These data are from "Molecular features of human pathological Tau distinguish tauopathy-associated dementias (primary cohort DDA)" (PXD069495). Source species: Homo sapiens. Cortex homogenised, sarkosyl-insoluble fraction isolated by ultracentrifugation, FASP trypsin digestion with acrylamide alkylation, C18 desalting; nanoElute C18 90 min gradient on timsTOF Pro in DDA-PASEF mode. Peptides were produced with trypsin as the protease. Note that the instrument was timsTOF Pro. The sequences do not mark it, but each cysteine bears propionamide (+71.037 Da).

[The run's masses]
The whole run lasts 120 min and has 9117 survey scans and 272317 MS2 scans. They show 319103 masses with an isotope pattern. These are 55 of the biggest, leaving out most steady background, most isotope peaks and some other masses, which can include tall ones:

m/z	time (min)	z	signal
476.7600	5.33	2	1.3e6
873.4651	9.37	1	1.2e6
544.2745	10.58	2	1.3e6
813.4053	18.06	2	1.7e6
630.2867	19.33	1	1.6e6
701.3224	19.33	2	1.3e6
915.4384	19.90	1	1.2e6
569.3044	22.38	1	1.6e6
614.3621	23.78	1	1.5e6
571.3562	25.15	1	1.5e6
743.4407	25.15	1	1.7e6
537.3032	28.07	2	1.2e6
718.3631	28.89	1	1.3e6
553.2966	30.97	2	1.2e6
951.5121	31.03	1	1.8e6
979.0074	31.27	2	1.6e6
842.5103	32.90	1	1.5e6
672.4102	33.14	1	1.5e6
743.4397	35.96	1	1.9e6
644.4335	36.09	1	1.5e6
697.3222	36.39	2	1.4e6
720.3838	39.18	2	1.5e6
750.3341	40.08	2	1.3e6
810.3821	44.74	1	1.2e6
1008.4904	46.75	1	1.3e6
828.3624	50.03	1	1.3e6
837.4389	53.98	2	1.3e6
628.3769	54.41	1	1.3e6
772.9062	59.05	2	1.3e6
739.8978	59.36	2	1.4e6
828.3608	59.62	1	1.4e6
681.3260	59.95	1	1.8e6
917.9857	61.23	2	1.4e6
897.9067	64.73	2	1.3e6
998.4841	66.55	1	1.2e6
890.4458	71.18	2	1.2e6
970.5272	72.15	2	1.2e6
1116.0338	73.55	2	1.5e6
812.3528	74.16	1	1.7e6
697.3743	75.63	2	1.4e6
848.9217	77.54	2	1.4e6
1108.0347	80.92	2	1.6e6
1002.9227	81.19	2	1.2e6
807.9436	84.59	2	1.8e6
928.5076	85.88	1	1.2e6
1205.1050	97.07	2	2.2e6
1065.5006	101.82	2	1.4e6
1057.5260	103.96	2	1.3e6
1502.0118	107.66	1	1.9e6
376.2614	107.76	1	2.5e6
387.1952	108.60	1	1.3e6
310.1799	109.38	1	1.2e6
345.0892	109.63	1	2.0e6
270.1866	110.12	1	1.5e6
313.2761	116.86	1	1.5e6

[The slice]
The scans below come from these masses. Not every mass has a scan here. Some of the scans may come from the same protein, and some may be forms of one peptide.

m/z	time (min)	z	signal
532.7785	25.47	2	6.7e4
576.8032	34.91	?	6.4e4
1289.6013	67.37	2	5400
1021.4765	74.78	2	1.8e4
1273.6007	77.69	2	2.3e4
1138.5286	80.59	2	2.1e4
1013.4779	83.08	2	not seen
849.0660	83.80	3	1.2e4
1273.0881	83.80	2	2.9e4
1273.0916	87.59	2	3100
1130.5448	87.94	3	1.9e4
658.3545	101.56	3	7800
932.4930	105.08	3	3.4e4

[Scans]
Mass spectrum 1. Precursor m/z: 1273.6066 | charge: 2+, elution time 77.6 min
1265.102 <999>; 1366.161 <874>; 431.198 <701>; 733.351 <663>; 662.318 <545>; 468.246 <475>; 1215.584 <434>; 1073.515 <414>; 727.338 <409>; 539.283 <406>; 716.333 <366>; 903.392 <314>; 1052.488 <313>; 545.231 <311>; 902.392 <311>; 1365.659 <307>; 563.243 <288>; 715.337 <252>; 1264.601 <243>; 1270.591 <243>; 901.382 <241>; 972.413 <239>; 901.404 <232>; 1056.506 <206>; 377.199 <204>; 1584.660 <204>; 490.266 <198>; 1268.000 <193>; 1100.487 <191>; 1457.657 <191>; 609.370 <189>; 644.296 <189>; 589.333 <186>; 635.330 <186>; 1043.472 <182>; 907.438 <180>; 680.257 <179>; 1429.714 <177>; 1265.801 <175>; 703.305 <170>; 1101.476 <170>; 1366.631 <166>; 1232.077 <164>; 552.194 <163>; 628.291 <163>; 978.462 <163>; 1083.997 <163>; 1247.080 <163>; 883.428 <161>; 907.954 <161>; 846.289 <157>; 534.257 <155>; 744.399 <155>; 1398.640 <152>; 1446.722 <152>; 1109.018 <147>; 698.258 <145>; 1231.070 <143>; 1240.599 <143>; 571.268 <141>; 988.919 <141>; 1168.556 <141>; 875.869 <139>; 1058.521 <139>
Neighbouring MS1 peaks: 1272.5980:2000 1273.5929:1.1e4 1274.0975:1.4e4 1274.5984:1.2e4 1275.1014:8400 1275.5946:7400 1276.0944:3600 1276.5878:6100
Peak labels: [(1265.102, "p-NH3 2+"), (431.198, "b4-NH3"), (733.351, "b7"), (662.318, "b6"), (468.246, "y4"), (1073.515, "b11-H2O"), (727.338, "y7"), (539.283, "y5"), (716.333, "b7-NH3"), (545.231, "b5-H2O"), (563.243, "b5"), (715.337, "b7-H2O"), (1264.601, "p-H2O 2+"), (1270.591, "y13"), (901.382, "y8"), (972.413, "y9"), (1100.487, "y11"), (644.296, "b6-H2O"), (1043.472, "y10"), (907.438, "y19 2+"), (1429.714, "b15-NH3"), (978.462, "b10"), (1398.640, "y14"), (1446.722, "b15")]
Possible identities:
- QAFTDVATGSLGQGLGAACGMAYTGK [confident]

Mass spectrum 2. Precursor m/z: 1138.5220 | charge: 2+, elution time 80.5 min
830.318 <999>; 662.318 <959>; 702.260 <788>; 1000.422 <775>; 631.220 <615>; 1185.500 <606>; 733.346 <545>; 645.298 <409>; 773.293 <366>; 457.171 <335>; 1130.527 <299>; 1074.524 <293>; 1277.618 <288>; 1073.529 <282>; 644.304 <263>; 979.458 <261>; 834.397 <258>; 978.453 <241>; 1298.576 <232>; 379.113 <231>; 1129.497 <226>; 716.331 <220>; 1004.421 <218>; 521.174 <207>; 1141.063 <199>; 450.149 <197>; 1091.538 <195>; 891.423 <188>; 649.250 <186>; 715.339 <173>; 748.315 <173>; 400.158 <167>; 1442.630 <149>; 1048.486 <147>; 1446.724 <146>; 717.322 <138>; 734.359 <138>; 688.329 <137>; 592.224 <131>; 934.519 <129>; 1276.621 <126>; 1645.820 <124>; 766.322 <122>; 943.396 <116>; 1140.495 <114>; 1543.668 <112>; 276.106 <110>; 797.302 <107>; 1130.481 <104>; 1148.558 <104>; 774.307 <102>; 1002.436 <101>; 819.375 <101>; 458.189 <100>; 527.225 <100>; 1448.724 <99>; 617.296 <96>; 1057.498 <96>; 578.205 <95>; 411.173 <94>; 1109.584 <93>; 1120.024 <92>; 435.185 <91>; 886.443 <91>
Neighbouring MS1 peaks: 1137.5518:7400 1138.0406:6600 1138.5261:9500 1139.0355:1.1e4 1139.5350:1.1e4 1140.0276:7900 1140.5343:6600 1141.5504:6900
Relative to scan 1, this peptide measures about 270.17 Da lighter. Shared peaks include that scan's b6, b7, b10 and b15. Shifted by that mass: that scan's y7 to 457.171 (y4 here), y8 to 631.220 (y5 here), y9 to 702.260 (y6 here), y10 to 773.293 (y7 here), y11 to 830.318 (y8 here).
Peak labels: [(830.318, "y8"), (662.318, "b6"), (702.260, "y6"), (1000.422, "y10"), (631.220, "y5"), (1185.500, "y12"), (733.346, "b7"), (645.298, "b6-NH3"), (773.293, "y7"), (457.171, "y4"), (1130.527, "b12-H2O"), (1074.524, "b11-NH3"), (1073.529, "b11-H2O"), (644.304, "b6-H2O"), (979.458, "b10 isotope"), (834.397, "b8"), (978.453, "b10"), (1298.576, "y13"), (379.113, "CGM(+15.99) internal"), (1129.497, "p-H2O 2+"), (716.331, "b7-NH3"), (450.149, "ACGM(+15.99) internal"), (1091.538, "b11"), (891.423, "b9"), (715.339, "b7-H2O"), (400.158, "y3"), (1442.630, "y15"), (1446.724, "b15"), (1276.621, "b13"), (1645.820, "b18"), (766.322, "y8-CH4SO"), (943.396, "y9"), (1543.668, "y16"), (1148.558, "b12"), (435.185, "AFTD internal")]
Possible identities:
- QAFTDVATGSLGQGLGAACGM(+15.99)AY [confident]

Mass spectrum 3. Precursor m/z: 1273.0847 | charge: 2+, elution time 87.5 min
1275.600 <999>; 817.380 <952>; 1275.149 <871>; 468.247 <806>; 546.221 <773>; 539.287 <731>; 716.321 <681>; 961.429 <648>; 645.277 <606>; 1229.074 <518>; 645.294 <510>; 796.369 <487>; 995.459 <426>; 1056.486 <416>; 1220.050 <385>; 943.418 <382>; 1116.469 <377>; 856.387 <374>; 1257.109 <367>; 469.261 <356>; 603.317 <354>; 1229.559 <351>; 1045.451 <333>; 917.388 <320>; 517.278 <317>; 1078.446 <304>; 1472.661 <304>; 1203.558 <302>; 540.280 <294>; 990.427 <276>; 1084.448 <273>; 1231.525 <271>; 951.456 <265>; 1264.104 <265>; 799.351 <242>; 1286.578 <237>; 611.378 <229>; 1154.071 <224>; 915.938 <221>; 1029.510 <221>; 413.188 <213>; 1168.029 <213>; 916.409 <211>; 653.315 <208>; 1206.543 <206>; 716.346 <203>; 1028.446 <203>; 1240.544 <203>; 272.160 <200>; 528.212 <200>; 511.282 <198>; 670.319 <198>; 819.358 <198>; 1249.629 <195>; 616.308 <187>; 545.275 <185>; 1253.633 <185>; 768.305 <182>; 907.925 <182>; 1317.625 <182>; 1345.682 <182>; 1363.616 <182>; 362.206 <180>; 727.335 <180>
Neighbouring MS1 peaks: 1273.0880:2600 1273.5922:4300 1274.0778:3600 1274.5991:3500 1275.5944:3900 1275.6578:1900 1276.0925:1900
Peak labels: [(817.380, "b8"), (468.247, "y4"), (546.221, "b5"), (539.287, "y5"), (716.321, "b7"), (961.429, "b10"), (645.294, "b6"), (995.459, "y10-CH4SO"), (1056.486, "b11-H2O"), (943.418, "b10-H2O"), (1116.469, "y11"), (856.387, "b9-H2O"), (1229.559, "y12"), (917.388, "y8"), (1264.104, "p-H2O 2+"), (799.351, "b8-H2O"), (1286.578, "y13"), (413.188, "b4-H2O"), (272.160, "VAT internal"), (528.212, "b5-H2O"), (727.335, "y15-H2O 2+")]
Possible identities:
- (-17.03)-QAFTDVATGSLGQGLGAACGM(+15.99)AYTGK [probable]

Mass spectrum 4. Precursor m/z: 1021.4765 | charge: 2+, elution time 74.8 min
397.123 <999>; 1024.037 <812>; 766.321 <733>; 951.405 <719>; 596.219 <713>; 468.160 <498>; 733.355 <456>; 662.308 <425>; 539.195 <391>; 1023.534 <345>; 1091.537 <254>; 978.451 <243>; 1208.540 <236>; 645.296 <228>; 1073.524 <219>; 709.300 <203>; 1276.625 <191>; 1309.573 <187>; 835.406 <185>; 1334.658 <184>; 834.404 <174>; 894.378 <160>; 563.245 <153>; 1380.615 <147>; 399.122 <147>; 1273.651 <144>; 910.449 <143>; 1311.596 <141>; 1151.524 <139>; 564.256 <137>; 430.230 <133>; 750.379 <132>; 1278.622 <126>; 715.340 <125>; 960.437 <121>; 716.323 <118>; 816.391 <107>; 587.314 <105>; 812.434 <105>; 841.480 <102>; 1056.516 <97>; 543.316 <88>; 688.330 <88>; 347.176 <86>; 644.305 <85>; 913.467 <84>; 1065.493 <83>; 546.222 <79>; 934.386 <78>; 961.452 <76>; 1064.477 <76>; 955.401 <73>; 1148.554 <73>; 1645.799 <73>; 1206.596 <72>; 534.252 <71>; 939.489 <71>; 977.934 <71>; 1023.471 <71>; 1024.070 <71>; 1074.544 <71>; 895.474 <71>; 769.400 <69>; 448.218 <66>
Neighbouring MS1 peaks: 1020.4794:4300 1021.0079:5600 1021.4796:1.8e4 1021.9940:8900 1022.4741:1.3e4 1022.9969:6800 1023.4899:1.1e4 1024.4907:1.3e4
Relative to scan 2, the neutral mass is about 234.09 Da lighter. The peaks in common include scan 2's b6, b7, b8, b10, b11, b12, b13 and b18. Moved by the same mass: scan 2's y5 to 397.123 (y3 here), y6 to 468.160 (y4 here), y7 to 539.195 (y5 here), y8 to 596.219 (y6 here), y9 to 709.300 (y7 here).
Peak labels: [(397.123, "y3"), (766.321, "y8"), (951.405, "y10"), (596.219, "y6"), (468.160, "y4"), (733.355, "b7"), (662.308, "b6"), (539.195, "y5"), (1091.537, "b11"), (978.451, "b10"), (1208.540, "y13"), (645.296, "b6-NH3"), (1073.524, "b11-H2O"), (709.300, "y7"), (1276.625, "b13"), (1309.573, "y14"), (835.406, "b8 isotope"), (834.404, "b8"), (894.378, "y9"), (563.245, "b5"), (1380.615, "y15"), (1151.524, "y12"), (715.340, "b7-H2O"), (960.437, "b10-H2O"), (716.323, "b7-NH3"), (816.391, "b8-H2O"), (347.176, "b3"), (644.305, "b6-H2O"), (546.222, "b5-NH3"), (934.386, "y10-NH3"), (1064.477, "y11"), (1148.554, "b12"), (1645.799, "b18"), (448.218, "b4")]
Possible identities:
- QAFTDVATGSLGQGLGAACGM(+15.99) [confident]

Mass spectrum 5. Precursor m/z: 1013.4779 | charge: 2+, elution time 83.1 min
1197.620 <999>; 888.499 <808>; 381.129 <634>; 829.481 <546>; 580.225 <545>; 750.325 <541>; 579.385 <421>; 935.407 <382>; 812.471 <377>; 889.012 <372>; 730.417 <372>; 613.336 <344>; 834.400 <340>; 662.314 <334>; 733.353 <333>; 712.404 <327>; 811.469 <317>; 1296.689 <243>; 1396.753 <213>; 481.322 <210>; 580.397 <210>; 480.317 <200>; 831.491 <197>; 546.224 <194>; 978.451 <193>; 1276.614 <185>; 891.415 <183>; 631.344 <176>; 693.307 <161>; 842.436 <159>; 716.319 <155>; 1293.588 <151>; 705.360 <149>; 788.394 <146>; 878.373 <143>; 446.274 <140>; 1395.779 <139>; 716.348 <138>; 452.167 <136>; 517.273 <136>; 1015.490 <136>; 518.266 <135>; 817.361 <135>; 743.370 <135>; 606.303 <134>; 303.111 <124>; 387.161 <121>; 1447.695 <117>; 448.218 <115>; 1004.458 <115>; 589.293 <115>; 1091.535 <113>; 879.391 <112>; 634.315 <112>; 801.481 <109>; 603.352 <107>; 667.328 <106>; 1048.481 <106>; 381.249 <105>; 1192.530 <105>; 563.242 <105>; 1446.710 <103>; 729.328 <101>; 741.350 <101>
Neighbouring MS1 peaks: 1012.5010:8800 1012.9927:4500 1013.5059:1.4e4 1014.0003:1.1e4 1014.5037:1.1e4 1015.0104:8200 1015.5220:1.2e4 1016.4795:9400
Against scan 4, the neutral mass is about 16.00 Da lighter. Recurring here: that scan's b4, b5, b6, b7, b8, b10, b11 and b13. Shifted by that mass: scan 4's y3 to 381.129, y4 to 452.167, y6 to 580.225, y7 to 693.307, y8 to 750.325.
Peak labels: [(381.129, "y3"), (580.225, "y6"), (750.325, "y8"), (935.407, "y10"), (834.400, "b8"), (662.314, "b6"), (733.353, "b7"), (546.224, "b5-NH3"), (978.451, "b10"), (1276.614, "b13"), (891.415, "b9"), (693.307, "y7"), (716.319, "b7-NH3"), (1293.588, "y14"), (705.360, "a7"), (878.373, "y9"), (452.167, "y4"), (817.361, "b8-NH3"), (303.111, "ACG internal"), (448.218, "b4"), (1004.458, "p-H2O 2+"), (1091.535, "b11"), (634.315, "a6"), (1048.481, "y11"), (1192.530, "y13"), (563.242, "b5"), (1446.710, "b15")]
Possible identities:
- QAFTDVATGSLGQGLGAACGM [confident]

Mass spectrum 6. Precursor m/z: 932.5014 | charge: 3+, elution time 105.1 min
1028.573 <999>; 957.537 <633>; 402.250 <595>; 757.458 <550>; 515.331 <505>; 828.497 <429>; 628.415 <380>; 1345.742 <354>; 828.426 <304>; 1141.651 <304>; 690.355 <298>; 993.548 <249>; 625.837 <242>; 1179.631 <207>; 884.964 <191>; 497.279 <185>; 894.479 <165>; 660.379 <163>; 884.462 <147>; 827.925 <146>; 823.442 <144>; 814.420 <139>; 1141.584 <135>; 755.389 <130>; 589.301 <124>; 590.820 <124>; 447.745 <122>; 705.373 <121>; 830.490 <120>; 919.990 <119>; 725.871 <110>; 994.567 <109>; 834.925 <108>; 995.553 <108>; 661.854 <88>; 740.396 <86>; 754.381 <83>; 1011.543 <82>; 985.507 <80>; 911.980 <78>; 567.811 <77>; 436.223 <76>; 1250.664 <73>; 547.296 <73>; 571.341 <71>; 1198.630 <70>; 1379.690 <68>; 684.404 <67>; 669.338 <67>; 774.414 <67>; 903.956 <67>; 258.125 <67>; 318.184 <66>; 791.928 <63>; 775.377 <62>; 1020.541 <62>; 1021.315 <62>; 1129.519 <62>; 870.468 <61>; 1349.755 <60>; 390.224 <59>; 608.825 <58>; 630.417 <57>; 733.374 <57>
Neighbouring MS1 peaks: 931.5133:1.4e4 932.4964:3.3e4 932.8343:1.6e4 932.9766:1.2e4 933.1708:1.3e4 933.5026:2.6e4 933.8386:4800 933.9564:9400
Peak labels: [(1028.573, "y9"), (957.537, "y8"), (402.250, "y3"), (757.458, "y6"), (515.331, "y4"), (828.497, "y7"), (628.415, "y5"), (1345.742, "y12"), (1141.651, "y10"), (690.355, "b13 2+"), (993.548, "b10"), (625.837, "b12 2+"), (1179.631, "b11"), (884.964, "b17 2+ isotope"), (497.279, "b10 2+"), (894.479, "b9"), (660.379, "b7"), (884.462, "b17 2+"), (827.925, "b16 2+"), (823.442, "b8"), (447.745, "b9 2+"), (919.990, "b18 2+"), (725.871, "b14 2+"), (754.381, "b15 2+"), (1011.543, "y9-NH3"), (1250.664, "b12"), (547.296, "b6"), (571.341, "y10 2+"), (1379.690, "b13"), (258.125, "WA internal"), (318.184, "GFL internal")]
Possible identities:
- GHAAPILYAVWAEAGFLAEAELLNLR [confident]

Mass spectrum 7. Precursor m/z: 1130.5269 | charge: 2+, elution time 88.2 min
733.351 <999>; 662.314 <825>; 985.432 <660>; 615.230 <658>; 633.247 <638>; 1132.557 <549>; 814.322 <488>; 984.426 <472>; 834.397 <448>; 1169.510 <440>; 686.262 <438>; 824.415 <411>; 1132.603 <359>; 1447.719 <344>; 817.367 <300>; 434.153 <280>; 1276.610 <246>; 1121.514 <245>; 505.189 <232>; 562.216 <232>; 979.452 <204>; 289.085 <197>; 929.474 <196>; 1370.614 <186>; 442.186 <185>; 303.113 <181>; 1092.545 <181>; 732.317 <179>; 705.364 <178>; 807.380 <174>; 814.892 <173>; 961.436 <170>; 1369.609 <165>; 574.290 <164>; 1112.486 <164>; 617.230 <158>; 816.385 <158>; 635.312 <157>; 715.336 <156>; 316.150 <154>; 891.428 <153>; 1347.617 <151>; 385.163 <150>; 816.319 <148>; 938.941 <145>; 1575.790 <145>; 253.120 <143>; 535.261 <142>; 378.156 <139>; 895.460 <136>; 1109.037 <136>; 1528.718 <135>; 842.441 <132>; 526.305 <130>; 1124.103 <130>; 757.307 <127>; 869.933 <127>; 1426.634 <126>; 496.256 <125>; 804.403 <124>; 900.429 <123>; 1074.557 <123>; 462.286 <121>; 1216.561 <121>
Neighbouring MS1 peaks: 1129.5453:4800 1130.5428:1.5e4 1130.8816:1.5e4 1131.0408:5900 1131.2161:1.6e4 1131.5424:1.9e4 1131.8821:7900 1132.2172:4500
Compared with scan 2, the neutral mass is about 15.99 Da lighter. Recurring here: that scan's b6, b7, b8, b9 and b13. Shifted by that mass: that scan's y5 to 615.230, y6 to 686.262, y7 to 757.307, y8 to 814.322, y10 to 984.426.
Peak labels: [(733.351, "b7"), (662.314, "b6"), (615.230, "y5"), (814.322, "y8"), (984.426, "y10"), (834.397, "b8"), (1169.510, "y12"), (686.262, "y6"), (817.367, "b8-NH3"), (434.153, "ACGM internal"), (1276.610, "b13"), (1121.514, "p-H2O 2+"), (1370.614, "y14 isotope"), (303.113, "ACG internal"), (961.436, "b10-NH3"), (1369.609, "y14"), (1112.486, "y11"), (816.385, "b8-H2O"), (715.336, "b7-H2O"), (316.150, "TDV internal"), (891.428, "b9"), (253.120, "y2"), (757.307, "y7"), (1426.634, "y15")]
Possible identities:
- QAFTDVATGSLGQGLGAACGMAY [confident]

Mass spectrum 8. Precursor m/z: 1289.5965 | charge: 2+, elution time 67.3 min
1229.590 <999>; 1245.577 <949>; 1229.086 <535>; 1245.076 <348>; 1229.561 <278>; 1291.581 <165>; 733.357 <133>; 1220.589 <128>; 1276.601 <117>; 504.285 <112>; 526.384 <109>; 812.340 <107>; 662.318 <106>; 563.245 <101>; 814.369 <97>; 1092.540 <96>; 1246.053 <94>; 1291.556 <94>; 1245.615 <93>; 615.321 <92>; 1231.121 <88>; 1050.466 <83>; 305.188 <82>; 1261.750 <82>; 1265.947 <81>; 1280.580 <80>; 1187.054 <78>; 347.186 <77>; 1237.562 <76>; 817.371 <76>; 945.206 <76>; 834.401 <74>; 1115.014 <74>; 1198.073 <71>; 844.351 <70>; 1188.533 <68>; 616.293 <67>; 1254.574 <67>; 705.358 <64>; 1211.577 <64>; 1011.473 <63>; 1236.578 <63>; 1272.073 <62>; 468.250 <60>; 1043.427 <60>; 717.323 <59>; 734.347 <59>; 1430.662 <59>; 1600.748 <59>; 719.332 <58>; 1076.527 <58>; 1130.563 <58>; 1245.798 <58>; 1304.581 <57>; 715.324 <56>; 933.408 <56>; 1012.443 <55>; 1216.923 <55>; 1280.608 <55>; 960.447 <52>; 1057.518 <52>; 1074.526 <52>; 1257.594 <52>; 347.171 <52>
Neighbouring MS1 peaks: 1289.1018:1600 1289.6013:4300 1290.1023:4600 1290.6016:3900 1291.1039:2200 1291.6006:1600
Peak labels: [(1245.577, "y12"), (733.357, "b7"), (1276.601, "b13"), (662.318, "b6"), (563.245, "b5"), (1280.580, "p-H2O 2+"), (817.371, "b8-NH3"), (834.401, "b8"), (705.358, "a7"), (468.250, "y4"), (1430.662, "y14"), (1600.748, "y16"), (1130.563, "b12-H2O"), (960.447, "b10-H2O"), (1074.526, "b11-NH3"), (347.171, "b3")]
Possible identities:
- QAFTDVATGSLGQGLGAACGM(+31.99)AYTGK [unlikely]

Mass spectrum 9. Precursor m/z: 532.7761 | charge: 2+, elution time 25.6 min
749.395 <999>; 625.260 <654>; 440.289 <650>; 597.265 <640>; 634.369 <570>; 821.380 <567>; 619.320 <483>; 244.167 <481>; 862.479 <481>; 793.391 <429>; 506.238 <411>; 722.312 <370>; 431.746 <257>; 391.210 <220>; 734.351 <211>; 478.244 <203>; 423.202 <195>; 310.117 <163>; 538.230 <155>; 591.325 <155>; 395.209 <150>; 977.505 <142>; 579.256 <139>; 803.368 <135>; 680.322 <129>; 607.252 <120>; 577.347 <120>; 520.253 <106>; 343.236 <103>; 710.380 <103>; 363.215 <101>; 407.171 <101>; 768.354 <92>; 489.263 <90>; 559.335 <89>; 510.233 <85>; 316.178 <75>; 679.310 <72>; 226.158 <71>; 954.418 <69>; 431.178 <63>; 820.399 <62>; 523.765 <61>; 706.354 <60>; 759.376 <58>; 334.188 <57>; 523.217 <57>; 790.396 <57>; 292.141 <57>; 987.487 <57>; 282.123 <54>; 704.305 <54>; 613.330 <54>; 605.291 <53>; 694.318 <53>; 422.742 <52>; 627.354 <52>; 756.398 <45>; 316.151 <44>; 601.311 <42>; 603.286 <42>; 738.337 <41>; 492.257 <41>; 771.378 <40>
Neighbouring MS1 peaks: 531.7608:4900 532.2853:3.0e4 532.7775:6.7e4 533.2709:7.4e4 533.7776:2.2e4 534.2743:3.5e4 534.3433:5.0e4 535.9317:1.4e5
Peak labels: [(749.395, "y7"), (625.260, "b6"), (440.289, "y4"), (597.265, "a6"), (634.369, "y6"), (821.380, "b8"), (244.167, "y2"), (862.479, "y8"), (793.391, "a8"), (722.312, "b7"), (431.746, "y8 2+"), (391.210, "GHPV internal"), (423.202, "LDGH internal"), (310.117, "DGH internal"), (977.505, "y9"), (803.368, "b8-H2O"), (607.252, "b6-H2O"), (577.347, "y5"), (343.236, "y3"), (407.171, "DGHP internal"), (489.263, "y9 2+"), (226.158, "y2-H2O"), (431.178, "b4"), (523.765, "p-H2O 2+"), (334.188, "HPV internal"), (292.141, "GHP internal"), (704.305, "b7-H2O"), (694.318, "a7"), (422.742, "y8-H2O 2+"), (316.151, "b3")]
Possible identities:
- SDLDGHPVPK [confident]

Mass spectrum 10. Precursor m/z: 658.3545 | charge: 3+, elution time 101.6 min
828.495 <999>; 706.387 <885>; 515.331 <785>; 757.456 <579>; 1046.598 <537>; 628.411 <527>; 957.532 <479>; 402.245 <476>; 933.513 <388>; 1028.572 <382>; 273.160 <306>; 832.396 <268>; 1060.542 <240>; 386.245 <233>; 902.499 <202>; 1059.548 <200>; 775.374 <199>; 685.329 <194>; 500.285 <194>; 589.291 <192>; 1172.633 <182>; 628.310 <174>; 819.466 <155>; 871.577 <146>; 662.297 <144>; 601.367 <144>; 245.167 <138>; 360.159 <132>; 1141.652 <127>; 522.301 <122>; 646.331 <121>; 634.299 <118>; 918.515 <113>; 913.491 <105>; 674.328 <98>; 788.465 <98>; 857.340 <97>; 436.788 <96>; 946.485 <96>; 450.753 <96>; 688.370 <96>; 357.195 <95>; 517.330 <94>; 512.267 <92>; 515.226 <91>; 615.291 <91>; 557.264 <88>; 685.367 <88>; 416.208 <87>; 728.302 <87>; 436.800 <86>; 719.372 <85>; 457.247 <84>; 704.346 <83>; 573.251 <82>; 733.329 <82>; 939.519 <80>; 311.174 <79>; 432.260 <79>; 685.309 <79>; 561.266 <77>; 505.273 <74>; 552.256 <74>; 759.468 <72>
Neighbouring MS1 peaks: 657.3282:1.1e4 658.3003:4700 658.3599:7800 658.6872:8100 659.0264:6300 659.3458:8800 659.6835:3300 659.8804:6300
Against scan 6, this peptide measures about 822.44 Da lighter. Shared peaks include that scan's y3, y4, y5, y6, y7, y8, y9 and y10. Moved by the same mass: scan 6's b11 to 357.195 (b3 here).
Peak labels: [(828.495, "y7"), (515.331, "y4"), (757.456, "y6"), (628.411, "y5"), (957.532, "y8"), (402.245, "y3"), (1028.572, "y9"), (832.396, "b8"), (685.329, "b7"), (628.310, "b6"), (1141.652, "y10"), (357.195, "b3"), (557.264, "b5"), (939.519, "y8-H2O")]
Possible identities:
- AVWAEAGFLAEAELLNLR [confident]

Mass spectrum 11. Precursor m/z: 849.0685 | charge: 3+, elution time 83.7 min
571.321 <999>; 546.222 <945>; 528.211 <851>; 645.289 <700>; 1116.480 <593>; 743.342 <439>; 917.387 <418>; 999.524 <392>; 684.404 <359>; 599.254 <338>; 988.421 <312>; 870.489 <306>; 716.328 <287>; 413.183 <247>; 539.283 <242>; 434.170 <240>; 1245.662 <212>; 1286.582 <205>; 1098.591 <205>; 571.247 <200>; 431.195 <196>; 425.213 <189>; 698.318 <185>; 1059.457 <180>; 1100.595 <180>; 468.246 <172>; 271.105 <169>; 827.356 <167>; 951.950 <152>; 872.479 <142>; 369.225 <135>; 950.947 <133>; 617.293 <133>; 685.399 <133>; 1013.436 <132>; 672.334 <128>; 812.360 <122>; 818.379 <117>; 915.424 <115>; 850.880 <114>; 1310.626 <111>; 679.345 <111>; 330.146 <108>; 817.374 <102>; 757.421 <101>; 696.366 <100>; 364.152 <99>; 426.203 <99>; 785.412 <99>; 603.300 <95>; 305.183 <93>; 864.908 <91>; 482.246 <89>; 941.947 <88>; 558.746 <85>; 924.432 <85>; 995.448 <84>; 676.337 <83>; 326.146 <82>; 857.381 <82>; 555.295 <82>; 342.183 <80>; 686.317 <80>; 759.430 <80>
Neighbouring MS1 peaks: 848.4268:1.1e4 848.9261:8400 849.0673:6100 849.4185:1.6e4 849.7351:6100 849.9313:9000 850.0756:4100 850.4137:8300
Same neutral mass as scan 3, in a different charge state, but 4 min earlier. Shared peaks include that scan's b6, b7, b8, y4, y5, y8, y11 and y13.
Peak labels: [(546.222, "b5"), (528.211, "b5-H2O"), (645.289, "b6"), (1116.480, "y11"), (743.342, "y7"), (917.387, "y8"), (988.421, "y9"), (716.328, "b7"), (413.183, "b4-H2O"), (539.283, "y5"), (1286.582, "y13"), (431.195, "b4"), (698.318, "b7-H2O"), (1059.457, "y10"), (468.246, "y4"), (950.947, "y20 2+"), (617.293, "a6"), (915.424, "y19 2+"), (679.345, "y7-CH4SO"), (330.146, "b3"), (817.374, "b8"), (364.152, "FTD internal"), (305.183, "y3"), (864.908, "y18 2+"), (941.947, "y20-H2O 2+"), (558.746, "y11 2+"), (924.432, "y9-CH4SO"), (857.381, "b9-NH3"), (686.317, "y6")]
Possible identities:
- (-17.03)-QAFTDVATGSLGQGLGAACGM(+15.99)AYTGK [confident]
Looks chimeric with: NSSYFVEWIPNNVK, charge 2, m/z 848.92; its peaks: y5 571.321, y6 684.404, b7 827.356, y7 870.489, y8 999.524, b8 1013.436, y9 1098.591, y10 1245.662

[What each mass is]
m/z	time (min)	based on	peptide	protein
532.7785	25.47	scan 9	SDLDGHPVPK	TKT
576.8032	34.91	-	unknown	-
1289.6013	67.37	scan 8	QAFTDVATGSLGQGLGAACGM(+31.99)AYTGK (only a guess)	TKT, if the peptide is right
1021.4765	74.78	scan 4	QAFTDVATGSLGQGLGAACGM(+15.99)	TKT
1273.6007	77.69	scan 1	QAFTDVATGSLGQGLGAACGMAYTGK	TKT
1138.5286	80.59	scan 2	QAFTDVATGSLGQGLGAACGM(+15.99)AY	TKT
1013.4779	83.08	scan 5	QAFTDVATGSLGQGLGAACGM	TKT
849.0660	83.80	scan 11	(-17.03)-QAFTDVATGSLGQGLGAACGM(+15.99)AYTGK	TKT
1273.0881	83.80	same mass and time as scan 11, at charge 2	(-17.03)-QAFTDVATGSLGQGLGAACGM(+15.99)AYTGK	TKT
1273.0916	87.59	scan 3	(-17.03)-QAFTDVATGSLGQGLGAACGM(+15.99)AYTGK	TKT
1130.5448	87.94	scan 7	QAFTDVATGSLGQGLGAACGMAY	TKT
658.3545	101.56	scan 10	AVWAEAGFLAEAELLNLR	TKT
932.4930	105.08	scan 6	GHAAPILYAVWAEAGFLAEAELLNLR	TKT

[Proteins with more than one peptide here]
- Scans 1, 2, 3, 4, 5, 6, 7, 9, 10 and 11: 6 peptides of Transketolase (TKT, P29401). These scans cover residues 76-101 and 105-140 of its 623 residues. Scan 8 may belong here too.